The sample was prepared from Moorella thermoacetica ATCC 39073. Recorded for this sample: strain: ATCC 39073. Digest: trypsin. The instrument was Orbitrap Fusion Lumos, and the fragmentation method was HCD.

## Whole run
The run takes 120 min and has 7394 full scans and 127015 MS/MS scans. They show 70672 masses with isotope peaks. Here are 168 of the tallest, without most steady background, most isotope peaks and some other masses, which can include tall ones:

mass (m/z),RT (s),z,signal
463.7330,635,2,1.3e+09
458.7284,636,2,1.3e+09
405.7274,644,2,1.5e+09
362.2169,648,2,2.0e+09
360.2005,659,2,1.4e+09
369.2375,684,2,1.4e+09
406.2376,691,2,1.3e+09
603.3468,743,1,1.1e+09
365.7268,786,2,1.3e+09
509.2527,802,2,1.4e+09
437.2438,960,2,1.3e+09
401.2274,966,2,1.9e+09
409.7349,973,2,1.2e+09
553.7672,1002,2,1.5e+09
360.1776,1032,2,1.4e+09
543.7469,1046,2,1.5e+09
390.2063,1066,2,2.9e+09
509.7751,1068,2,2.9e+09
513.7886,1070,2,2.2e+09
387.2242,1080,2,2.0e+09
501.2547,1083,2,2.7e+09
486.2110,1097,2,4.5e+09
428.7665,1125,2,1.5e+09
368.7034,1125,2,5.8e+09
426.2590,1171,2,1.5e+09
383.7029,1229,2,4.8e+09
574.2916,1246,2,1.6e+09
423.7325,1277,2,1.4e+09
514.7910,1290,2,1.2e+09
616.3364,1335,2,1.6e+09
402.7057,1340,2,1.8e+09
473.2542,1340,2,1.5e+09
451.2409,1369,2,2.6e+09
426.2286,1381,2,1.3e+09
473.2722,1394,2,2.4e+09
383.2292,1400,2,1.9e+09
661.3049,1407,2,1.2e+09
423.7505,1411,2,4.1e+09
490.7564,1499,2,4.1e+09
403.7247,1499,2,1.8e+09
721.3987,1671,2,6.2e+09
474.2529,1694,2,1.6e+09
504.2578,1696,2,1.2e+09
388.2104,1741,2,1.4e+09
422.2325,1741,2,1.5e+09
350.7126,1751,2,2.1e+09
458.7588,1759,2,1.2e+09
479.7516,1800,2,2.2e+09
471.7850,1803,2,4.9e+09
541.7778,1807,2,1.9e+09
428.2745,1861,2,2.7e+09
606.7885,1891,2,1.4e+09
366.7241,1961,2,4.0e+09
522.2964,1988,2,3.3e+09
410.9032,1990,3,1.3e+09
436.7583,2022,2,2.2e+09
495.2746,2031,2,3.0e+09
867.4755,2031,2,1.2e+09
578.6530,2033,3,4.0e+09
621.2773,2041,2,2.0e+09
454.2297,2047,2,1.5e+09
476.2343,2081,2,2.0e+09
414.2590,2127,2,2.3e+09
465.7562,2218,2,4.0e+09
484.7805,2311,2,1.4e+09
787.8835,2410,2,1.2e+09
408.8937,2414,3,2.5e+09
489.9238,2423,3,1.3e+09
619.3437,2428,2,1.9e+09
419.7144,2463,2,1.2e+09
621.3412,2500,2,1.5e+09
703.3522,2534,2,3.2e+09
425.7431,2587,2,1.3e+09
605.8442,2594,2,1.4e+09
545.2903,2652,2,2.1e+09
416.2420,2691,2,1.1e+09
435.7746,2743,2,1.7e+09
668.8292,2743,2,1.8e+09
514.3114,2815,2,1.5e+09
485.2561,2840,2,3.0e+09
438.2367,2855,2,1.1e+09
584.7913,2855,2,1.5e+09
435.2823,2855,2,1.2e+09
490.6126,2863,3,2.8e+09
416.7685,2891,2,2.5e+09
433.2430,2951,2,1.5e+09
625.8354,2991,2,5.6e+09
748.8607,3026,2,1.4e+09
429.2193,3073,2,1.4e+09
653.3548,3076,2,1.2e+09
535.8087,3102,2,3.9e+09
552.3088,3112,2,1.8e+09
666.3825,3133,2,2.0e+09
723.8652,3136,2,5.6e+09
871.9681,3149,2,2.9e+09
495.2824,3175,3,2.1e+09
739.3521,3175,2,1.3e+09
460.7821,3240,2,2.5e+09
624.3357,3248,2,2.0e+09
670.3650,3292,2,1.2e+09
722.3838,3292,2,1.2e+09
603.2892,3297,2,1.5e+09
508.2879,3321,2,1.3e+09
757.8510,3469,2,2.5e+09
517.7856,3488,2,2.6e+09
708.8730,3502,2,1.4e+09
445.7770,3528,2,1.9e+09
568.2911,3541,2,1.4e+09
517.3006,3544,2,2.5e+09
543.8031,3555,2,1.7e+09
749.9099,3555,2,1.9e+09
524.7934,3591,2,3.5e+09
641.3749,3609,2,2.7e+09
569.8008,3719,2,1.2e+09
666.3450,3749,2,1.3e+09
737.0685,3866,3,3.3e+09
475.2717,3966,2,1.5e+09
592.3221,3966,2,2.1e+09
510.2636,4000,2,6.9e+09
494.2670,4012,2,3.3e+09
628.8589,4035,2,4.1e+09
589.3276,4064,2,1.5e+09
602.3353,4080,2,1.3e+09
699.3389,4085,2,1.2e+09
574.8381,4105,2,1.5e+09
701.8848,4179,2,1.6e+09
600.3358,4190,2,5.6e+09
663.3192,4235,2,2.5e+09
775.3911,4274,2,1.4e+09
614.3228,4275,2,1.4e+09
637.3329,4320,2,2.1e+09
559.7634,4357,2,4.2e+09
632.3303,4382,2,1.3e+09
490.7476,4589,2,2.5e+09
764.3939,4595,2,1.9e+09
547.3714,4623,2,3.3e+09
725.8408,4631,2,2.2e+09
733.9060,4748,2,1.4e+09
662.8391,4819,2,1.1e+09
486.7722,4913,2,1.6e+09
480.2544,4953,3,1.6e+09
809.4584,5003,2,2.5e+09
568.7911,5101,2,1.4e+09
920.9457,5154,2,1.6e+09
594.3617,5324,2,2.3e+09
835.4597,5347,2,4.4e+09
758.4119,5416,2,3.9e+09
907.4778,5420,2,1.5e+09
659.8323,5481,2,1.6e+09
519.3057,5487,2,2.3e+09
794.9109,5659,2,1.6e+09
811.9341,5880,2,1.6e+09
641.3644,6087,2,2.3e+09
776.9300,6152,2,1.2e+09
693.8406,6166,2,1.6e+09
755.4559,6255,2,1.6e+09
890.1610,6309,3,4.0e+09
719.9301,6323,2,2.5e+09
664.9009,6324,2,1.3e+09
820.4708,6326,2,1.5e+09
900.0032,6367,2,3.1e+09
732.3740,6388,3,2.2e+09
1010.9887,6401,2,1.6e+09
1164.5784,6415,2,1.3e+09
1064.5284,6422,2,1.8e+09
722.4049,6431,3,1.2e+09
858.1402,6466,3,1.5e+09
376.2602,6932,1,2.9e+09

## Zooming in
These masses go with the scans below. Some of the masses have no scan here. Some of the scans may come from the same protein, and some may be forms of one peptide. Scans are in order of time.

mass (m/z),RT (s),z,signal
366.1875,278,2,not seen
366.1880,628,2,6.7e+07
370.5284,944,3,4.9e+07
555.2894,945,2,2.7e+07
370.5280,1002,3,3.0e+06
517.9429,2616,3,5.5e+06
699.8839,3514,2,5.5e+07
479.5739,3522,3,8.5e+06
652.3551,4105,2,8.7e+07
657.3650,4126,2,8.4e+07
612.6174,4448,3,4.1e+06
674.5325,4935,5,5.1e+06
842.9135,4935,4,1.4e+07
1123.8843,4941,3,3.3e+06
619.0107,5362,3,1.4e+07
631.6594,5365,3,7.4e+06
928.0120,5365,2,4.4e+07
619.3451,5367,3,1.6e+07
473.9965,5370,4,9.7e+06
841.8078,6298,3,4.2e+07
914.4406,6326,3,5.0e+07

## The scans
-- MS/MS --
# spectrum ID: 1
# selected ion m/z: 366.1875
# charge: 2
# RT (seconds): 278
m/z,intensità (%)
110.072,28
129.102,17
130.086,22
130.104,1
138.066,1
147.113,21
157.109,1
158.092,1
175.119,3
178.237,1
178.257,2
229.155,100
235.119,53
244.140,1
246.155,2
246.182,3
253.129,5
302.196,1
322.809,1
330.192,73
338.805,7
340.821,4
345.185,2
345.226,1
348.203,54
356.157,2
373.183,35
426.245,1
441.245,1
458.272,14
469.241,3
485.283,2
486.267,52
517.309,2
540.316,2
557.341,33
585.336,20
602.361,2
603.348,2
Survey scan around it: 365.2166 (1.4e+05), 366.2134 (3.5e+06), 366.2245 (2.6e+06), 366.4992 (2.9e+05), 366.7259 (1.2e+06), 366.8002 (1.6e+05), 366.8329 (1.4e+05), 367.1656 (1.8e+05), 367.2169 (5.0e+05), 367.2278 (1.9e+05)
Possible identities:
* EADAVAR: highly likely
Interpreted peaks:
- y1, 175.12
- y2, 246.16
- y3, 345.23
- y1-H2O, 157.11
- y1-NH3, 158.09

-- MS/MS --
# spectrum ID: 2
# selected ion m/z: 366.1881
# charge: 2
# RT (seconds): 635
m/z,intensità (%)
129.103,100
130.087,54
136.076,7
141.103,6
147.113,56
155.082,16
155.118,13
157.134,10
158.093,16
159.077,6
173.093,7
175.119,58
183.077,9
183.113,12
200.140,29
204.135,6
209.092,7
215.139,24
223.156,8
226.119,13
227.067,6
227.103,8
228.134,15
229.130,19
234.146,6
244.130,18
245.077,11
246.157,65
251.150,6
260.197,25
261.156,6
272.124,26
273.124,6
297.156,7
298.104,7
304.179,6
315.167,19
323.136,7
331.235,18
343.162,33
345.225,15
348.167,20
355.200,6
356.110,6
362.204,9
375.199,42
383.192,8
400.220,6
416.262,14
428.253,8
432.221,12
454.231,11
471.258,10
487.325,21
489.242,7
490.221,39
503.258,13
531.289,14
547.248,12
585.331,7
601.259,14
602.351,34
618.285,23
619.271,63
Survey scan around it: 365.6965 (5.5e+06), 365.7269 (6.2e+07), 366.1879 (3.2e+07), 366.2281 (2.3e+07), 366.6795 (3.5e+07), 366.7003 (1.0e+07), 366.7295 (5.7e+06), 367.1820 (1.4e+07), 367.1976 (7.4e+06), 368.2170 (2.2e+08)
The same precursor as scan 1, but 6 min later. Shared peaks include that scan's y1, y2 and y3.
Possible identities:
* EADAVAR: almost certain
Interpreted peaks:
- y2, 246.16
- y1, 175.12
- y2-NH3, 229.13
- y1-NH3, 158.09
- y3, 345.23
- y5, 531.29
- y4, 416.26
- b2-H2O, 183.08
- b3-H2O, 298.10
- a2, 173.09

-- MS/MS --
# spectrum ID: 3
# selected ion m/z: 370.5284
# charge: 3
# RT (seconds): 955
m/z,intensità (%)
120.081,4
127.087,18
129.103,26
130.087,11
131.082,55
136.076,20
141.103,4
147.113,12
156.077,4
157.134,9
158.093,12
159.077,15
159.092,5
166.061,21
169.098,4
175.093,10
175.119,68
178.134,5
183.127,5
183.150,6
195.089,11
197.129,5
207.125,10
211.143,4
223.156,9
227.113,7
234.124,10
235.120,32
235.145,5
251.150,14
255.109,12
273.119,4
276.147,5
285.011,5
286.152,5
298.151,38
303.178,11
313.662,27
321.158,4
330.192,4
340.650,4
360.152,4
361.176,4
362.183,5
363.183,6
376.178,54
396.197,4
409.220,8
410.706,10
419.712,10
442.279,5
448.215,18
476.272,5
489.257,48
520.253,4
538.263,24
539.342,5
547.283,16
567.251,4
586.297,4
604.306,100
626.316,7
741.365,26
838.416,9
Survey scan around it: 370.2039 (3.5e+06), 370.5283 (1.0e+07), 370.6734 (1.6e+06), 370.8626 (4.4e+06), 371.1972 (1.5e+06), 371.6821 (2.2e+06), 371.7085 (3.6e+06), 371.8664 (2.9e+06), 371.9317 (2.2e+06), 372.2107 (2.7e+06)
Possible identities:
* SALPHGVASDR: almost certain
Interpreted peaks:
- y6, 604.31
- y1, 175.12
- a2, 131.08
- y7, 741.37
- y4, 448.22
- y5, 547.28
- b2, 159.08
- y1-NH3, 158.09
- y8-H2O++, 410.71
- y8++, 419.71
- y8, 838.42
- y7-H2O++, 362.18
- y3-NH3, 360.15
- y6-H2O, 586.30
- y2-NH3, 273.12

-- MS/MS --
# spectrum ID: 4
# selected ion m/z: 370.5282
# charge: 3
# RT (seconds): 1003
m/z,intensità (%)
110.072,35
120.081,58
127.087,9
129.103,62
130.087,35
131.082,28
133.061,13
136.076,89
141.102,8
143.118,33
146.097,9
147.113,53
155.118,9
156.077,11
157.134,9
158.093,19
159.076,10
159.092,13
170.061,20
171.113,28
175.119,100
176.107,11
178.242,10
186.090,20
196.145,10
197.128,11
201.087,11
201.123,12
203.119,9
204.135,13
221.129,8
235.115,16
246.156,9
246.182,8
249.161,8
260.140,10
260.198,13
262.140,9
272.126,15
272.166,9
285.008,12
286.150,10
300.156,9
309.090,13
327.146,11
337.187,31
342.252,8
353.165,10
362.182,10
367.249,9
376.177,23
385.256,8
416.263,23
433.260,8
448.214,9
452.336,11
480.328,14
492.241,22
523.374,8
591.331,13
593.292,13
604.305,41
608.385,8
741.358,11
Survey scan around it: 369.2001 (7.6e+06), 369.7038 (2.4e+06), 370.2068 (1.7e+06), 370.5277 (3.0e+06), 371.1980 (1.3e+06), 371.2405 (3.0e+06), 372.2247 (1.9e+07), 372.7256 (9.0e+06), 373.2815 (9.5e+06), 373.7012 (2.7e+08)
Same precursor as scan 3. Shared peaks include scan 3's b2, y1, y4, y6 and y7.
Possible identities:
* SALPHGVASDR: more likely than not
Interpreted peaks:
- y1, 175.12
- y6, 604.31
- immonium H, 110.07
- a2, 131.08
- y1-NH3, 158.09
- y7, 741.36
- b2, 159.08
- y7-H2O++, 362.18
- b3, 272.17
- y4, 448.21

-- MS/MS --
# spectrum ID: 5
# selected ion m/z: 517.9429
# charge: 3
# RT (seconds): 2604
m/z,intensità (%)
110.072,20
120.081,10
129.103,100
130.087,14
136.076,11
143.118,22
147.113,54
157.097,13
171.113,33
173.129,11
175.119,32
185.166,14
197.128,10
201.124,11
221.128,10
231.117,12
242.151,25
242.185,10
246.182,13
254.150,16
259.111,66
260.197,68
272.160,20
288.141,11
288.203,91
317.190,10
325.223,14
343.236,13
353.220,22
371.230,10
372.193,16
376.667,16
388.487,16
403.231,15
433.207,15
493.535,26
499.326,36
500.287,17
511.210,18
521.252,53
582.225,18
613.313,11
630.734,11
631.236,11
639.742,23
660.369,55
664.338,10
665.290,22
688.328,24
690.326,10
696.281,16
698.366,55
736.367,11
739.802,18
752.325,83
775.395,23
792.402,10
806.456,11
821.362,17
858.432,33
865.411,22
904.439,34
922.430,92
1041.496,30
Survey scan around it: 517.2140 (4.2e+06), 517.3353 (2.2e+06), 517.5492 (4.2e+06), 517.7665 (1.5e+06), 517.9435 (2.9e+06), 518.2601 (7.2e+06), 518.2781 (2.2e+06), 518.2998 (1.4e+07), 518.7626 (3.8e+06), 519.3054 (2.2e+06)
Possible identities:
* GVGLAIHEDPTLSSR: almost certain
Interpreted peaks:
- a2, 129.10
- y6, 660.37
- y13++, 698.37
- y9++, 521.25
- y8, 904.44
- y1, 175.12
- y9, 1041.50
- int. GLA, 242.15
- y7, 775.40
- immonium H, 110.07
- b2, 157.10
- y11++, 613.31

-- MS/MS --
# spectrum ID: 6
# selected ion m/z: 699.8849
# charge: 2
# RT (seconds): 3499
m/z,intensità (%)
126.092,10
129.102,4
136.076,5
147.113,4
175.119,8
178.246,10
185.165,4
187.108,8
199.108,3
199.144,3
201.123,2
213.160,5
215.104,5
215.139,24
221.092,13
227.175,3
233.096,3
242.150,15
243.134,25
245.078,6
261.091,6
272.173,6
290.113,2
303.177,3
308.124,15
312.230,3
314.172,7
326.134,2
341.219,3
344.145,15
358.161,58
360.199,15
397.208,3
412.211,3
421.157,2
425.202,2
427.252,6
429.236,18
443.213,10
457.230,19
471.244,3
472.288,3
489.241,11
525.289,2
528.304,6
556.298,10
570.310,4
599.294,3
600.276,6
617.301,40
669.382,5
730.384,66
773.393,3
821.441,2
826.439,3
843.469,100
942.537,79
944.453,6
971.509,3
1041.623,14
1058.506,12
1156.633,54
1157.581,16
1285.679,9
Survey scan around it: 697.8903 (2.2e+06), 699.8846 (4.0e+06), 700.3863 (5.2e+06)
Possible identities:
* IEDVVLIQEGGAR: almost certain
Interpreted peaks:
- y8, 843.47
- y9, 942.54
- y7, 730.38
- b3, 358.16
- y11, 1156.63
- y6, 617.30
- b2, 243.13
- a2, 215.14
- b4, 457.23
- a4, 429.24
- int. IQ, 242.15
- int. EDV, 344.15
- y4, 360.20
- y5, 489.24
- int. EDVV, 443.21
- b5, 556.30
- y12, 1285.68
- y1, 175.12
- int. DV-CO, 187.11
- int. DVV, 314.17
- int. ED, 245.08
- y6-NH3, 600.28
- a5, 528.30
- int. DVVL, 427.25
- int. DV, 215.10
- b6, 669.38
- int. VL, 213.16
- y11-NH3++, 570.31
- int. VL-CO, 185.17
- y6-H2O, 599.29
- y8-NH3, 826.44
- int. VVL, 312.23
- int. VV, 199.14
- int. LI, 227.18
- y3, 303.18
- int. EDV-H2O, 326.13

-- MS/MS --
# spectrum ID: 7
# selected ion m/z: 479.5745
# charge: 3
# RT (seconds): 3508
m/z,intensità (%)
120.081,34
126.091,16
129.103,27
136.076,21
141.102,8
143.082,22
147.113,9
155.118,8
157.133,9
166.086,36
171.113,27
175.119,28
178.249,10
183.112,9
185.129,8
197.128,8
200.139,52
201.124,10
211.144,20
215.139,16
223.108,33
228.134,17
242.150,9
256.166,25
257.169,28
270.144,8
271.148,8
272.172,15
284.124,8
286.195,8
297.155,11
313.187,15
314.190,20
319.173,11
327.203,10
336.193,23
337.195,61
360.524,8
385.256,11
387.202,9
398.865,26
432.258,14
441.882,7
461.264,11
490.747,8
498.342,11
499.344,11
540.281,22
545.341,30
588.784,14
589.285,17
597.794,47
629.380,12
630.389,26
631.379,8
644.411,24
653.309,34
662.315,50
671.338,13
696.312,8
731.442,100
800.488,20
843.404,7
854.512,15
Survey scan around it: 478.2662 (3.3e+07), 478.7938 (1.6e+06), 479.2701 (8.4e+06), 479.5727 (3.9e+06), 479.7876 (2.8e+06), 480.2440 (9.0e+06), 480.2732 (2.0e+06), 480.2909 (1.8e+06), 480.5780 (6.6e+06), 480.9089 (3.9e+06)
Possible identities: no confident match

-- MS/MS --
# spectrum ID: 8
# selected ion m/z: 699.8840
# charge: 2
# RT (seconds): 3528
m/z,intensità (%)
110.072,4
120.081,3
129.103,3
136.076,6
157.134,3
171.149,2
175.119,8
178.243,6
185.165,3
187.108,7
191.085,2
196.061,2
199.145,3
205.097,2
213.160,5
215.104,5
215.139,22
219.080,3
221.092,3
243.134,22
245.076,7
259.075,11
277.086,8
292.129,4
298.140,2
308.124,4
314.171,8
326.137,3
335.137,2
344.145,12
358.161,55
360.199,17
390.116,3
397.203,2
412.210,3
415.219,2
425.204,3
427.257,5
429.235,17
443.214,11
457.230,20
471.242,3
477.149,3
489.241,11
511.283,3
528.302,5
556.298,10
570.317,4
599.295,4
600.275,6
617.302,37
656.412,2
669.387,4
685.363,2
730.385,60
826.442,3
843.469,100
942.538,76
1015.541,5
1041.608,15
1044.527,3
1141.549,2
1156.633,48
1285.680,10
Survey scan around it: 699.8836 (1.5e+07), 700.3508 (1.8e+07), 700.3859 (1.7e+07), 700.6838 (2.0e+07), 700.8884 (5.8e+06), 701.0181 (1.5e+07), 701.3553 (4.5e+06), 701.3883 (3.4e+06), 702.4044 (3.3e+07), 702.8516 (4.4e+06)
Same precursor as scan 6 and at about the same time. Shared peaks include scan 6's y4, y5, y6, y7, y8, y9, y11 and y12.
Possible identities:
* IEDVVLIQEGGAR: almost certain
Interpreted peaks:
- y8, 843.47
- y9, 942.54
- y7, 730.39
- b3, 358.16
- y11, 1156.63
- y6, 617.30
- b2, 243.13
- a2, 215.14
- b4, 457.23
- y4, 360.20
- a4, 429.24
- y10, 1041.61
- int. EDV, 344.15
- y5, 489.24
- int. EDVV, 443.21
- y12, 1285.68
- b5, 556.30
- y1, 175.12
- int. DVV, 314.17
- int. ED, 245.08
- int. DV-CO, 187.11
- y6-NH3, 600.28
- a5, 528.30
- int. VL, 213.16
- int. DVVL, 427.26
- int. DV, 215.10
- y6-H2O, 599.30
- b6, 669.39
- int. VV, 199.15
- int. VL-CO, 185.17
- int. EDV-H2O, 326.14
- y8-NH3, 826.44
- int. VV-CO, 171.15

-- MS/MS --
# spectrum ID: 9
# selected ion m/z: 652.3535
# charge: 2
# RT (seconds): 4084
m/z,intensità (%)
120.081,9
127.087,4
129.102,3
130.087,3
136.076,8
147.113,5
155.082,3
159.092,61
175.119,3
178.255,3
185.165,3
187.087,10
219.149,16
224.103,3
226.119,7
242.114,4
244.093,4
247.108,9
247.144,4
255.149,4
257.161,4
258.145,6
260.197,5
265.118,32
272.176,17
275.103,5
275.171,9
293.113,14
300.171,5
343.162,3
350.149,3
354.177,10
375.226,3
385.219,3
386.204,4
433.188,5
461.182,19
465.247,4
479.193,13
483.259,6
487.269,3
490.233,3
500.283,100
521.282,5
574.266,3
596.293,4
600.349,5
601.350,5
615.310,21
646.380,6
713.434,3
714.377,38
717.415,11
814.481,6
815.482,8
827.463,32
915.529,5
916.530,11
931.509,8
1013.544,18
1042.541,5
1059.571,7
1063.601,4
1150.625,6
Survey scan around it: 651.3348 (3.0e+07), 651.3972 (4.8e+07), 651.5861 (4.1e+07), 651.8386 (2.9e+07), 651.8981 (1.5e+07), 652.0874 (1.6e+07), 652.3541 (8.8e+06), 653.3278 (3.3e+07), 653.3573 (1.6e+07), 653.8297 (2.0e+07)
Possible identities:
* GPSFTTIIASGPR: highly likely
Interpreted peaks:
- y2, 272.18
- immonium F, 120.08
- y8, 814.48
- y9, 915.53
- y6, 600.35
- y2-NH3, 255.15
- a2, 127.09
- b3, 242.11
- b2, 155.08
- y1, 175.12
- b5, 490.23
- y7, 713.43
- y5, 487.27
- b3-H2O, 224.10
Another precursor seems to contribute: EYWIVDPQQK, 2+, precursor 653.33. Ions: y1 147.11, y2 275.17, b2 293.11, b3 479.19, y4 500.28, y5 615.31, y6 714.38, y7 827.46, y8 1013.54

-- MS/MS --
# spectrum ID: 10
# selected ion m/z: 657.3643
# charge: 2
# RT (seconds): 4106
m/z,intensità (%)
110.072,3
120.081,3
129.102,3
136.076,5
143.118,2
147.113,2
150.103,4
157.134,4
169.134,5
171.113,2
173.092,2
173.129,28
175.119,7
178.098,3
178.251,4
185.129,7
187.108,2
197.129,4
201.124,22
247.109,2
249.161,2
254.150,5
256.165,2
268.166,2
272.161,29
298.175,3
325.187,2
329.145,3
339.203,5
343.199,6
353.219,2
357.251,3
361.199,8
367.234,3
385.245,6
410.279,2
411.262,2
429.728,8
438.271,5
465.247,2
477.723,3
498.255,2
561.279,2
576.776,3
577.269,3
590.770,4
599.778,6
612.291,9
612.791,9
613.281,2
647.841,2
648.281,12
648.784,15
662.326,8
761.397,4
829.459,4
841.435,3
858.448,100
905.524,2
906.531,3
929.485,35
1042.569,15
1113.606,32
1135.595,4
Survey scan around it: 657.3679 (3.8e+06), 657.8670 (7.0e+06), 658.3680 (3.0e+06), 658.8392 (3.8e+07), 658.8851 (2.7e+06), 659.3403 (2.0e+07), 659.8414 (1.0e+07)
Possible identities:
* TVALAPVTAEWR: almost certain
Interpreted peaks:
- y7, 858.45
- y8, 929.49
- y10, 1113.61
- b3, 272.16
- a2, 173.13
- b2, 201.12
- y9, 1042.57
- y5, 662.33
- y7++, 429.73
- y2, 361.20
- int. AL, 185.13
- y1, 175.12
- b4, 385.25
- int. PV-CO, 169.13
- b5-H2O, 438.27
- b3-H2O, 254.15
- int. AL-CO, 157.13
- y6, 761.40
- int. PV, 197.13
- b4-H2O, 367.23
- a4, 357.25
- int. PVT, 298.18
- int. APV, 268.17
- int. VA-CO, 143.12
- int. ALAP, 353.22
- int. ALA, 256.17
- y4, 561.28
- int. PVTAE, 498.26
- int. VA, 171.11
- int. TA, 173.09
- y8++, 465.25

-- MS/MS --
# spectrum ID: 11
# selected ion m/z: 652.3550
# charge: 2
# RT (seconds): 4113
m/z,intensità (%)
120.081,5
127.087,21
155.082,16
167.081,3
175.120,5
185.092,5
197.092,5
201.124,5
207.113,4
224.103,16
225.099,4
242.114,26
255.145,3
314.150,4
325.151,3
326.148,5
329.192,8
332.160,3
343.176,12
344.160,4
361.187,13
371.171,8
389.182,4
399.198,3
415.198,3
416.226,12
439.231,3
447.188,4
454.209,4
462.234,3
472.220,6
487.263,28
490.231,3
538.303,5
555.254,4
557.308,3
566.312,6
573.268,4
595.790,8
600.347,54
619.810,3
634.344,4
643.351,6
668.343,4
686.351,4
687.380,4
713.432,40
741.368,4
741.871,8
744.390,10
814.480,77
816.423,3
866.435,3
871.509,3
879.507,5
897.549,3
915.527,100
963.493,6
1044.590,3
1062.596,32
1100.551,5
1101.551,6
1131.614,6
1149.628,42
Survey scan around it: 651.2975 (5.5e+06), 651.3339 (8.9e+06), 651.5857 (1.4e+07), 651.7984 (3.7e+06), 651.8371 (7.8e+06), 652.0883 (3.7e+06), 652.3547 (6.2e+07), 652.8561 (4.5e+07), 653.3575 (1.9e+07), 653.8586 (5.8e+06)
Same precursor as scan 9 and at about the same time. The peaks in common include that scan's b3, b5, y1, y5, y6, y7, y8 and y9.
Possible identities:
* GPSFTTIIASGPR: almost certain
Interpreted peaks:
- y9, 915.53
- y8, 814.48
- y6, 600.35
- y11, 1149.63
- y7, 713.43
- y10, 1062.60
- y5, 487.26
- b3, 242.11
- a2, 127.09
- b2, 155.08
- b3-H2O, 224.10
- a4, 361.19
- y4, 416.23
- b4-H2O, 371.17
- y3, 329.19
- b5-H2O, 472.22
- y11-H2O, 1131.61
- precursor-H2O++, 643.35
- y11-H2O++, 566.31
- int. PS, 185.09
- immonium F, 120.08
- y1, 175.12
- b7-H2O, 686.35
- b6-H2O, 573.27
- int. PSF-H2O, 314.15
- b4, 389.18
- int. PSF, 332.16
- y4-NH3, 399.20
- a5, 462.23
- b5, 490.23
- y10-H2O, 1044.59
- int. PS-H2O, 167.08
- y2-NH3, 255.15

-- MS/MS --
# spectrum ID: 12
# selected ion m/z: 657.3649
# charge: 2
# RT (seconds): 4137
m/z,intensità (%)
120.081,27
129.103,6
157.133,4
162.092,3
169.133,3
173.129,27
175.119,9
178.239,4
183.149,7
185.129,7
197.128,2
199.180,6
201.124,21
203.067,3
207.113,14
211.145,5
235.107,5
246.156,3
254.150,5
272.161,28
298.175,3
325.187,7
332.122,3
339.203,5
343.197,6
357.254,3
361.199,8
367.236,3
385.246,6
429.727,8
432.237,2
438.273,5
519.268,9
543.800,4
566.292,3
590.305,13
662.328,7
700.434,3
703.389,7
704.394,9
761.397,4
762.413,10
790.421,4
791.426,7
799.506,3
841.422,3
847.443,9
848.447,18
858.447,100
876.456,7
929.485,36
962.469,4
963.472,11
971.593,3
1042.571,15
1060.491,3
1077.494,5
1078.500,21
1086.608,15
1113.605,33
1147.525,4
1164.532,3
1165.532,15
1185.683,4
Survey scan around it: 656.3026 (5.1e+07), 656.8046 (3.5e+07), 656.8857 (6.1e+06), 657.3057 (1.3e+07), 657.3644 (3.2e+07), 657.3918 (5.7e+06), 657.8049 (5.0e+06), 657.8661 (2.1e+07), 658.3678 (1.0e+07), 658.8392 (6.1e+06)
The same precursor as scan 10. Recurring here: scan 10's y2, y5, y6, y7, y7++, y8, y9 and y10.
Possible identities:
* TVALAPVTAEWR: almost certain
Interpreted peaks:
- y7, 858.45
- y8, 929.49
- y10, 1113.61
- b3, 272.16
- a2, 173.13
- b2, 201.12
- y9, 1042.57
- y1, 175.12
- y7++, 429.73
- y2, 361.20
- y5, 662.33
- int. AL, 185.13
- b4, 385.25
- b3-H2O, 254.15
- b5-H2O, 438.27
- y6, 761.40
- int. AL-CO, 157.13
- y7-NH3, 841.42
- int. PV-CO, 169.13
- b4-H2O, 367.24
- int. PVT, 298.18
- int. PV, 197.13
Another precursor seems to contribute: KVDTAVLGEILR, 2+, precursor 657.39. Ions: b3 343.20, y6 700.43, y7 799.51, y9 971.59, y11 1185.68

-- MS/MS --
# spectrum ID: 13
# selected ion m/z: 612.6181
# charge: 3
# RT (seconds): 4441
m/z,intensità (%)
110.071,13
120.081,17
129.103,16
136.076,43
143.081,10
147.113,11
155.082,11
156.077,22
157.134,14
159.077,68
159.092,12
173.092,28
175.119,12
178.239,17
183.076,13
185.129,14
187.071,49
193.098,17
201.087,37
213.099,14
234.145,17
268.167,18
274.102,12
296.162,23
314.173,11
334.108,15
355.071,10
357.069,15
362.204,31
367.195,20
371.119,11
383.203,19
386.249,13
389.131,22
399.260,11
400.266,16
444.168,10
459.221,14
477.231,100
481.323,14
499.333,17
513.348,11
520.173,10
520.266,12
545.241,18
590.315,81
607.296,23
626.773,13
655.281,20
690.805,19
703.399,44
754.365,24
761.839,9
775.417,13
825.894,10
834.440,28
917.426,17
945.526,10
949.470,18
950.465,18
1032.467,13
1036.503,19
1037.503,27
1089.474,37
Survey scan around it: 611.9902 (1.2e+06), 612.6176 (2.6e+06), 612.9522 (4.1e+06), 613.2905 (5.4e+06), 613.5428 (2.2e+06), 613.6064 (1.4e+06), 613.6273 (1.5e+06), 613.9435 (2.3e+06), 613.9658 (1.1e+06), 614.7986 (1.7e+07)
Possible identities:
* EAIAAAGYGDYFSHGLGH: almost certain
Interpreted peaks:
- immonium Y, 136.08
- y10, 1089.47
- b2, 201.09
- a2, 173.09
- y7, 754.37
- b3-H2O, 296.16
- y6, 607.30
- y1, 156.08
- y12++, 655.28
- b4-H2O, 367.20
- y4, 383.20
- y13++, 690.81
- y10++, 545.24
- immonium F, 120.08
- y8, 917.43
- y8++, 459.22
- y2, 213.10
- b2-H2O, 183.08
- y11++, 626.77
- y9, 1032.47
- immonium H, 110.07
- y5, 520.27
- b3, 314.17
- y15++, 761.84

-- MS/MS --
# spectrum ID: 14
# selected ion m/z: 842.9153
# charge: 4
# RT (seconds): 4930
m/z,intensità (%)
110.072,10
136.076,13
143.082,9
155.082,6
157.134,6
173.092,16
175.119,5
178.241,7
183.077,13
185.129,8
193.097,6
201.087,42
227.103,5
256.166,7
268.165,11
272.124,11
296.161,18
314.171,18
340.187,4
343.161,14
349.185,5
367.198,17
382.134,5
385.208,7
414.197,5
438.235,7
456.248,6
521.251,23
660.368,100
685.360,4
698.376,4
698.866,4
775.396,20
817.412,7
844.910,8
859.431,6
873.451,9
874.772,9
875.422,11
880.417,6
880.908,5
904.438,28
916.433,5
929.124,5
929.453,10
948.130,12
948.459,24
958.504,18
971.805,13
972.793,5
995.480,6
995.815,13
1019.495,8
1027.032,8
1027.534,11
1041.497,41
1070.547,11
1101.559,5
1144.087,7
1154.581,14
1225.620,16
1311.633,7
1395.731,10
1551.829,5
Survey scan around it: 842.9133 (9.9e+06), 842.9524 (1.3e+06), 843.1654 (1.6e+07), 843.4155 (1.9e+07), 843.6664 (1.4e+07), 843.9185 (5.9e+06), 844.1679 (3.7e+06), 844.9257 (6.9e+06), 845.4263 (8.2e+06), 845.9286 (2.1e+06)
Relative to scan 13, the neutral mass is about 1532.80 Da heavier. Recurring here: that scan's b2 and b3. Moved by the same mass, divided by the ion's charge: that scan's y10++ to 1311.63 (y25++ here).
Possible identities:
* EAIAAAGYGDYFSHGLGHGVGLAIHEDPTLSSR: almost certain
Interpreted peaks:
- y6, 660.37
- b2, 201.09
- y9, 1041.50
- y8, 904.44
- y27+++ iso1, 948.46
- y9++, 521.25
- y7, 775.40
- b3-H2O, 296.16
- y19++, 958.50
- b3, 314.17
- b4-H2O, 367.20
- a2, 173.09
- y11, 1225.62
- y10, 1154.58
- immonium Y, 136.08
- b2-H2O, 183.08
- y28+++, 971.81
- y29+++ iso1, 995.82
- y27+++, 948.13
- y21++, 1070.55
- y20++ iso1, 1027.53
- y13, 1395.73
- y26+++ iso1, 929.45
- immonium H, 110.07
- y17++, 873.45
- int. AA, 143.08
- int. AI, 185.13
- y20++, 1027.03
- b4, 385.21
- y22++, 1144.09
- int. AIA, 256.17
- y23+++, 817.41
- y25++, 1311.63
- b5-H2O, 438.24
- int. AI-CO, 157.13
- y29+++, 995.48
- b5, 456.25
- y1, 175.12
- y26+++, 929.12
- y15, 1551.83
- int. HED, 382.13
- y3, 349.19

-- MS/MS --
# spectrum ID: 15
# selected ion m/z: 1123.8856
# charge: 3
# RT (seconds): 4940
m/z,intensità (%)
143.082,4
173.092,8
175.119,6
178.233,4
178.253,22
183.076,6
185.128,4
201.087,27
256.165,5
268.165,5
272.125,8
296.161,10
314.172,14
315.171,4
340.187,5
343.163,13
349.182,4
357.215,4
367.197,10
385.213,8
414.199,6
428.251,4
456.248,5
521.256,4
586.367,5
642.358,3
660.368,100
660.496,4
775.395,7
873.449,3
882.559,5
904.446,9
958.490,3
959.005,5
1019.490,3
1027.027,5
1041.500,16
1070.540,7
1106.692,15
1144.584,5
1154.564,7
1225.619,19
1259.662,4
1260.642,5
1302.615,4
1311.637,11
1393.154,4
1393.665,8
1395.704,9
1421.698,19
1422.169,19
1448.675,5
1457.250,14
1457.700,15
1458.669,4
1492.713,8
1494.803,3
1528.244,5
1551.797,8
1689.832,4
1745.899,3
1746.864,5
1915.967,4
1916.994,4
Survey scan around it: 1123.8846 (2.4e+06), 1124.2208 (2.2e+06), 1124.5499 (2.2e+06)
Possible identities:
* EAIAAAGYGDYFSHGLGHGVGLAIHEDPTLSSR as its M+1 isotope: almost certain
Interpreted peaks:
- y6, 660.37
- b2, 201.09
- y11, 1225.62
- y27++, 1421.70
- y9, 1041.50
- b3, 314.17
- y25++, 1311.64
- b3-H2O, 296.16
- b4-H2O, 367.20
- y13, 1395.70
- y8, 904.45
- y15, 1551.80
- a2, 173.09
- b4, 385.21
- y26++ iso1, 1393.67
- y29++, 1492.71
- y7, 775.40
- y21++, 1070.54
- y10, 1154.56
- b2-H2O, 183.08
- y1, 175.12
- int. AIA, 256.17
- y20++, 1027.03
- y30++, 1528.24
- b5, 456.25
- y28-NH3++, 1448.68
- y3, 349.18
- y9++, 521.26
- y19, 1915.97
- int. AA, 143.08
- y25-H2O++, 1302.62
- a5, 428.25
- a4, 357.22
- y26++, 1393.15
- int. AI, 185.13
- y14, 1494.80
- y6-H2O, 642.36
- y17++, 873.45
- y17, 1745.90
- y19++, 958.49

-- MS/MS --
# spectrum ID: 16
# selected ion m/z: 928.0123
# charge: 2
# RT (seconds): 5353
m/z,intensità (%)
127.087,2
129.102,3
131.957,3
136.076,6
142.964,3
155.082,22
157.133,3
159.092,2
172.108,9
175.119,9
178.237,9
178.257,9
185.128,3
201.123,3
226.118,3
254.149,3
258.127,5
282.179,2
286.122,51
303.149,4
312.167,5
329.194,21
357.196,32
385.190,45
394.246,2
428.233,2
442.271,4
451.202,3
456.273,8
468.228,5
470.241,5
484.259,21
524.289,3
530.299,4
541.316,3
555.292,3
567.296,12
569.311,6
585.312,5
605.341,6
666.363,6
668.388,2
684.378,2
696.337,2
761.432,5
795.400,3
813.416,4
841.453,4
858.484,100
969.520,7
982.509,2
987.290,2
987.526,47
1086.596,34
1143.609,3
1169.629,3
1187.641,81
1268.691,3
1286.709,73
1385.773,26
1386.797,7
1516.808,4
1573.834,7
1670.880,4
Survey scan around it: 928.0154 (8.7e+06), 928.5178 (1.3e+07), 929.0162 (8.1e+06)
Possible identities:
* LAPGMVVTVEPGVYLPGR: almost certain
Interpreted peaks:
- y8, 858.48
- y11, 1187.64
- y12, 1286.71
- int. PGM, 286.12
- y9, 987.53
- int. PGMV, 385.19
- y10, 1086.60
- y13, 1385.77
- int. PG, 155.08
- int. PGMVV, 484.26
- y3, 329.19
- y1, 175.12
- y15, 1573.83
- y9-H2O, 969.52
- y5, 605.34
- b6, 569.31
- immonium Y, 136.08
- y3-NH3, 312.17
- b5, 470.24
- y11-H2O++, 585.31
- y7, 761.43
- y4, 442.27
- y14, 1516.81
- y16, 1670.88
- y8-NH3, 841.45
- int. PGVYL, 530.30
- int. VT, 201.12
- a2, 157.13
- int. APG, 226.12
- y11-H2O, 1169.63
- int. PGV, 254.15
- b2, 185.13
- a6, 541.32
- y12-H2O, 1268.69
- y13-H2O++, 684.38
- b3, 282.18
- int. PG-CO, 127.09
- b7, 668.39

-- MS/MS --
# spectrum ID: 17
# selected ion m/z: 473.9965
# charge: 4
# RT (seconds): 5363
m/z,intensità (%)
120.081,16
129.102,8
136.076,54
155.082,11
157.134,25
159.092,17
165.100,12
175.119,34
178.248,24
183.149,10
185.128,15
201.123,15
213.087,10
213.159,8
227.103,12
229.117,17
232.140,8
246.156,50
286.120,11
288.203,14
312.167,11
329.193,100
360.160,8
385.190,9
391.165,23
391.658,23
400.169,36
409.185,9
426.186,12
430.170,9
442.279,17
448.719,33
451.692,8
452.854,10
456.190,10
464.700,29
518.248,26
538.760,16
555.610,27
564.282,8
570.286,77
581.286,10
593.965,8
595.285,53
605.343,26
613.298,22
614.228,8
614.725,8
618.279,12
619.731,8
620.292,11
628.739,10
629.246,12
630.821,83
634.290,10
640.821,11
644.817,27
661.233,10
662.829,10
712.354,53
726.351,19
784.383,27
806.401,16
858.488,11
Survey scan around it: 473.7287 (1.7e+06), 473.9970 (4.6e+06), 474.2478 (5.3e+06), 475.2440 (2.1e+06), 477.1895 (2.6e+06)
Compared with scan 16, this peptide measures about 37.95 Da heavier. Recurring here: that scan's b2, y1, y3, y4, y5 and y8.
Possible identities:
* LAPGMVVTVEPGVYLPGR + a calcium ion in place of two protons (+37.947 Da) (site open): highly likely
Interpreted peaks:
- y3, 329.19
- immonium Y, 136.08
- y13++, 712.35
- y1, 175.12
- y5, 605.34
- a2, 157.13
- y11++, 613.30
- y4, 442.28
- y15++, 806.40
- b2, 185.13
- y3++, 165.10
- y3-NH3, 312.17
- y8, 858.49
- int. PGM, 286.12
- y12++, 662.83
- int. PGMV, 385.19
- y2, 232.14

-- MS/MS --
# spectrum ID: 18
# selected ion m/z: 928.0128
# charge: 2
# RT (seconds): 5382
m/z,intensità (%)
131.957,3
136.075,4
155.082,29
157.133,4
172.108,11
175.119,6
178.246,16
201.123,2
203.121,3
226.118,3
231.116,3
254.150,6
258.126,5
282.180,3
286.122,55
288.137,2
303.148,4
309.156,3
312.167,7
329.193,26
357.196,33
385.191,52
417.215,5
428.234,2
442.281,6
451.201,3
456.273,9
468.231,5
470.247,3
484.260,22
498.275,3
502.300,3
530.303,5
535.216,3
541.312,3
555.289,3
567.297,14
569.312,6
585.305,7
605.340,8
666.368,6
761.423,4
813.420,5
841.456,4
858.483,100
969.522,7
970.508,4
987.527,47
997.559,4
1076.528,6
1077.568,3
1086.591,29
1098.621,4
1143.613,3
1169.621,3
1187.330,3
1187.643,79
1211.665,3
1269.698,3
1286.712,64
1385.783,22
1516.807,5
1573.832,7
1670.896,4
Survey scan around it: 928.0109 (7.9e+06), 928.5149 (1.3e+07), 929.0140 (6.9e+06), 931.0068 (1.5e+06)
The same precursor as scan 16 and at about the same time. Recurring here: that scan's y9, y10, y11, y12, y13, y14, y15 and y16.
Possible identities:
* LAPGMVVTVEPGVYLPGR: almost certain
Interpreted peaks:
- y8, 858.48
- y11, 1187.64
- y12, 1286.71
- int. PGM, 286.12
- int. PGMV, 385.19
- y9, 987.53
- int. PG, 155.08
- y10, 1086.59
- y3, 329.19
- y13, 1385.78
- int. PGMVV, 484.26
- y5, 605.34
- y3-NH3, 312.17
- int. PGMVVT, 585.31
- y15, 1573.83
- y9-H2O, 969.52
- y4, 442.28
- y1, 175.12
- b6, 569.31
- int. PGV, 254.15
- int. PGVY, 417.22
- y14, 1516.81
- y9-NH3, 970.51
- y8-NH3, 841.46
- y16, 1670.90
- a2, 157.13
- immonium Y, 136.08
- b5, 470.25
- int. MV, 231.12
- int. APG, 226.12
- b3, 282.18
- int. MV-CO, 203.12
- int. VT, 201.12
- int. GMV, 288.14

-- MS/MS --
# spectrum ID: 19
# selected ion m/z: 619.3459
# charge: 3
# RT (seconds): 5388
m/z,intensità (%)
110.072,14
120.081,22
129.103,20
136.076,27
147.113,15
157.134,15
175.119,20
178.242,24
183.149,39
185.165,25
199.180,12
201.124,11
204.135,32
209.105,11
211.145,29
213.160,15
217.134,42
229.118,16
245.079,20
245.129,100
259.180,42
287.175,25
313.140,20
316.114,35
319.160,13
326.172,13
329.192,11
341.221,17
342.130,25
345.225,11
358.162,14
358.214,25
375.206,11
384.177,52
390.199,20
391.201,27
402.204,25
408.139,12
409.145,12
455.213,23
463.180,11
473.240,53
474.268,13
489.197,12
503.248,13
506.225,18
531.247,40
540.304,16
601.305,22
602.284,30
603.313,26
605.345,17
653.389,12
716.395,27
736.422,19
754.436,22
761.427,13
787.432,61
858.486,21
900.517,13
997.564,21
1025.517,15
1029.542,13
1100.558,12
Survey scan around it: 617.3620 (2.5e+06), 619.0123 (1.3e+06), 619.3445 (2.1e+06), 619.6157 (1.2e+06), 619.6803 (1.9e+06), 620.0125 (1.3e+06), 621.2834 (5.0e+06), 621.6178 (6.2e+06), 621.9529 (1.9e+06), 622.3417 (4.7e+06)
Possible identities:
* LAPGMVVTVEPGVYLPGR as its M+1 isotope: about even
Interpreted peaks:
- y15++, 787.43
- immonium Y, 136.08
- y8, 858.49
- y1, 175.12
- y5, 605.35
- a2, 157.13
- y7, 761.43
- y3, 329.19

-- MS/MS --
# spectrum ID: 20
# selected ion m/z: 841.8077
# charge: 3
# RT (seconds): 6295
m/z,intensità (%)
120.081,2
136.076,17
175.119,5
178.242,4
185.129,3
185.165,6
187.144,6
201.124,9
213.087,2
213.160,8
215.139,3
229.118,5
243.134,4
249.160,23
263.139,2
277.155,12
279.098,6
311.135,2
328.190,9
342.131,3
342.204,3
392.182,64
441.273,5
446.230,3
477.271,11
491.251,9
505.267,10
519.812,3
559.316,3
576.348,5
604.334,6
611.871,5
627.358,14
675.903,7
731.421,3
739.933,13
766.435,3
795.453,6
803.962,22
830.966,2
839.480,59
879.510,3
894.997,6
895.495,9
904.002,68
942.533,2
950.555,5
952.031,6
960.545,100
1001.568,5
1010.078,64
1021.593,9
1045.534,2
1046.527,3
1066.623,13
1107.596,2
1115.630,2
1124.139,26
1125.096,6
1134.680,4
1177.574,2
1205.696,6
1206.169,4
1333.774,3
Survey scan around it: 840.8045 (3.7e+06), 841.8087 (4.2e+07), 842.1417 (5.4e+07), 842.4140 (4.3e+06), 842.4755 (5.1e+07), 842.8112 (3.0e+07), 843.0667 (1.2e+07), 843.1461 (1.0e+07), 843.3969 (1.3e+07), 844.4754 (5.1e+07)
Possible identities:
* LYDIVLEAQQQAIAALRPGIQGR: almost certain
Interpreted peaks:
- y18++, 960.55
- y17++, 904.00
- y19++, 1010.08
- b3, 392.18
- y16++, 839.48
- y21++, 1124.14
- a2, 249.16
- y15++, 803.96
- immonium Y, 136.08
- y6, 627.36
- y14++, 739.93
- y20++, 1066.62
- b2, 277.16
- a4, 477.27
- b4, 505.27
- y10-NH3, 1021.59
- int. YDIV, 491.25
- y17-NH3++, 895.50
- int. DI-CO, 201.12
- int. IV, 213.16
- y13++, 675.90
- y17-H2O++, 895.00
- y15-NH3++, 795.45
- int. IV-CO, 185.17
- int. YD, 279.10
- b5, 604.33
- y18-NH3++, 952.03
- int. DI, 229.12
- y9-NH3, 950.56
- int. DIVL, 441.27
- y1, 175.12
- y12++, 611.87
- y19-NH3++, 1001.57
- int. LE, 243.13
- y11-NH3, 1134.68
- y10++, 519.81
- y7-NH3, 766.44
- y14-NH3++, 731.42
- y8-NH3, 879.51
- int. VLE, 342.20
- y13-NH3, 1333.77
- int. AI, 185.13
- int. LE-CO, 215.14
- y16-NH3++, 830.97
- y21-NH3++, 1115.63

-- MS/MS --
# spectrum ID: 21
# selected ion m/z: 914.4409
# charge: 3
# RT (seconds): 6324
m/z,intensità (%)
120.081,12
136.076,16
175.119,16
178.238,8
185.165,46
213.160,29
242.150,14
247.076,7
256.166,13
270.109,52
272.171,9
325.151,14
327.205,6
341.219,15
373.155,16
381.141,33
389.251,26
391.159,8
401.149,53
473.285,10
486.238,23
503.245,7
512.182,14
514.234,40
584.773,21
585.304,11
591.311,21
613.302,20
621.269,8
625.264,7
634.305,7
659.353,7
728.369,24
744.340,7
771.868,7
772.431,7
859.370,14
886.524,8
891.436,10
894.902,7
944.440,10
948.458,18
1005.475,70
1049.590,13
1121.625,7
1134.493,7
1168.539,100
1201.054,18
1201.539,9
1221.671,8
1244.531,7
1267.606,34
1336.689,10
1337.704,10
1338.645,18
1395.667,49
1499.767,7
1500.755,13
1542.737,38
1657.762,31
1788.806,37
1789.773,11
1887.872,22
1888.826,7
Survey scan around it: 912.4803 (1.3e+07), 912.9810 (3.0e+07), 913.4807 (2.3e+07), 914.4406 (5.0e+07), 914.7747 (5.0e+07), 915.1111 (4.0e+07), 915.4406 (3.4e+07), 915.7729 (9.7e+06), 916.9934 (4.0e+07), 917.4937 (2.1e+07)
Possible identities:
* VLQPGDMIVMDFGAVYGGYHSDLTR: almost certain
Interpreted peaks:
- y10, 1168.54
- y9, 1005.48
- int. PGDM, 401.15
- int. PGD, 270.11
- y13, 1395.67
- a2, 185.17
- int. PGDMI, 514.23
- y14, 1542.74
- y16, 1788.81
- y11, 1267.61
- y15, 1657.76
- b2, 213.16
- y3, 389.25
- y6, 728.37
- y17, 1887.87
- y5, 591.31
- y10++, 584.77
- int. PGDMIV, 613.30
- y8, 948.46
- y12, 1338.65
- y22++, 1201.05
- immonium Y, 136.08
- y1, 175.12
- b3, 341.22
- int. LQ, 242.15
- immonium F, 120.08
- y17++, 944.44
- y7, 891.44
- int. DFGA, 391.16
- y16++, 894.90
- y14++, 771.87
- y9++, 503.25
- y11++, 634.31
- int. DM, 247.08

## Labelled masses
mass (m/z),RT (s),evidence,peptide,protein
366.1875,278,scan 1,EADAVAR,Peptidase M24 (Q2RI91)
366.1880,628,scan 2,EADAVAR,Peptidase M24 (Q2RI91)
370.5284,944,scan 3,SALPHGVASDR,Peptidase M24 (Q2RI91)
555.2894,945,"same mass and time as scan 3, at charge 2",SALPHGVASDR,Peptidase M24 (Q2RI91)
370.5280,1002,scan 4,SALPHGVASDR (uncertain),"Peptidase M24 (Q2RI91), if the peptide is right"
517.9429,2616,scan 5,GVGLAIHEDPTLSSR,Peptidase M24 (Q2RI91)
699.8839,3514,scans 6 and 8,IEDVVLIQEGGAR,Peptidase M24 (Q2RI91)
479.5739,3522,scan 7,unassigned,-
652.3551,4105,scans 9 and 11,GPSFTTIIASGPR,Peptidase M24 (Q2RI91)
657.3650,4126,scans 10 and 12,TVALAPVTAEWR,Peptidase M24 (Q2RI91)
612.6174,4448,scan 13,EAIAAAGYGDYFSHGLGH,Peptidase M24 (Q2RI91)
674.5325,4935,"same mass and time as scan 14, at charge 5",EAIAAAGYGDYFSHGLGHGVGLAIHEDPTLSSR,Peptidase M24 (Q2RI91)
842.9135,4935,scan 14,EAIAAAGYGDYFSHGLGHGVGLAIHEDPTLSSR,Peptidase M24 (Q2RI91)
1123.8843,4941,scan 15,EAIAAAGYGDYFSHGLGHGVGLAIHEDPTLSSR as its M+1 isotope,Peptidase M24 (Q2RI91)
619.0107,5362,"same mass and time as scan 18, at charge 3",LAPGMVVTVEPGVYLPGR,Peptidase M24 (Q2RI91)
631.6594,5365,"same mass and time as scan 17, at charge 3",LAPGMVVTVEPGVYLPGR with a calcium ion in place of two protons (+37.947 Da) (unlocalised),Peptidase M24 (Q2RI91)
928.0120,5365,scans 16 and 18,LAPGMVVTVEPGVYLPGR,Peptidase M24 (Q2RI91)
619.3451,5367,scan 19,LAPGMVVTVEPGVYLPGR as its M+1 isotope (only a guess),"Peptidase M24 (Q2RI91), if the peptide is right"
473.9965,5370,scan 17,"LAPGMVVTVEPGVYLPGR plus a calcium ion in place of two protons (+37.947 Da), site not determined",Peptidase M24 (Q2RI91)
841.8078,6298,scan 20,LYDIVLEAQQQAIAALRPGIQGR,Peptidase M24 (Q2RI91)
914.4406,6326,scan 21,VLQPGDMIVMDFGAVYGGYHSDLTR,Peptidase M24 (Q2RI91)

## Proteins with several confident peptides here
- Scans 1, 2, 3, 5, 6, 8, 9, 10, 11, 12, 13, 14, 15, 16, 17, 18, 20 and 21: 11 peptides of Peptidase M24 (Moth_1539, Q2RI91). These scans cover residues 184-244, 246-308, 313-330 and 335-347 of its 359 residues. Scans 4 and 19 may belong here too.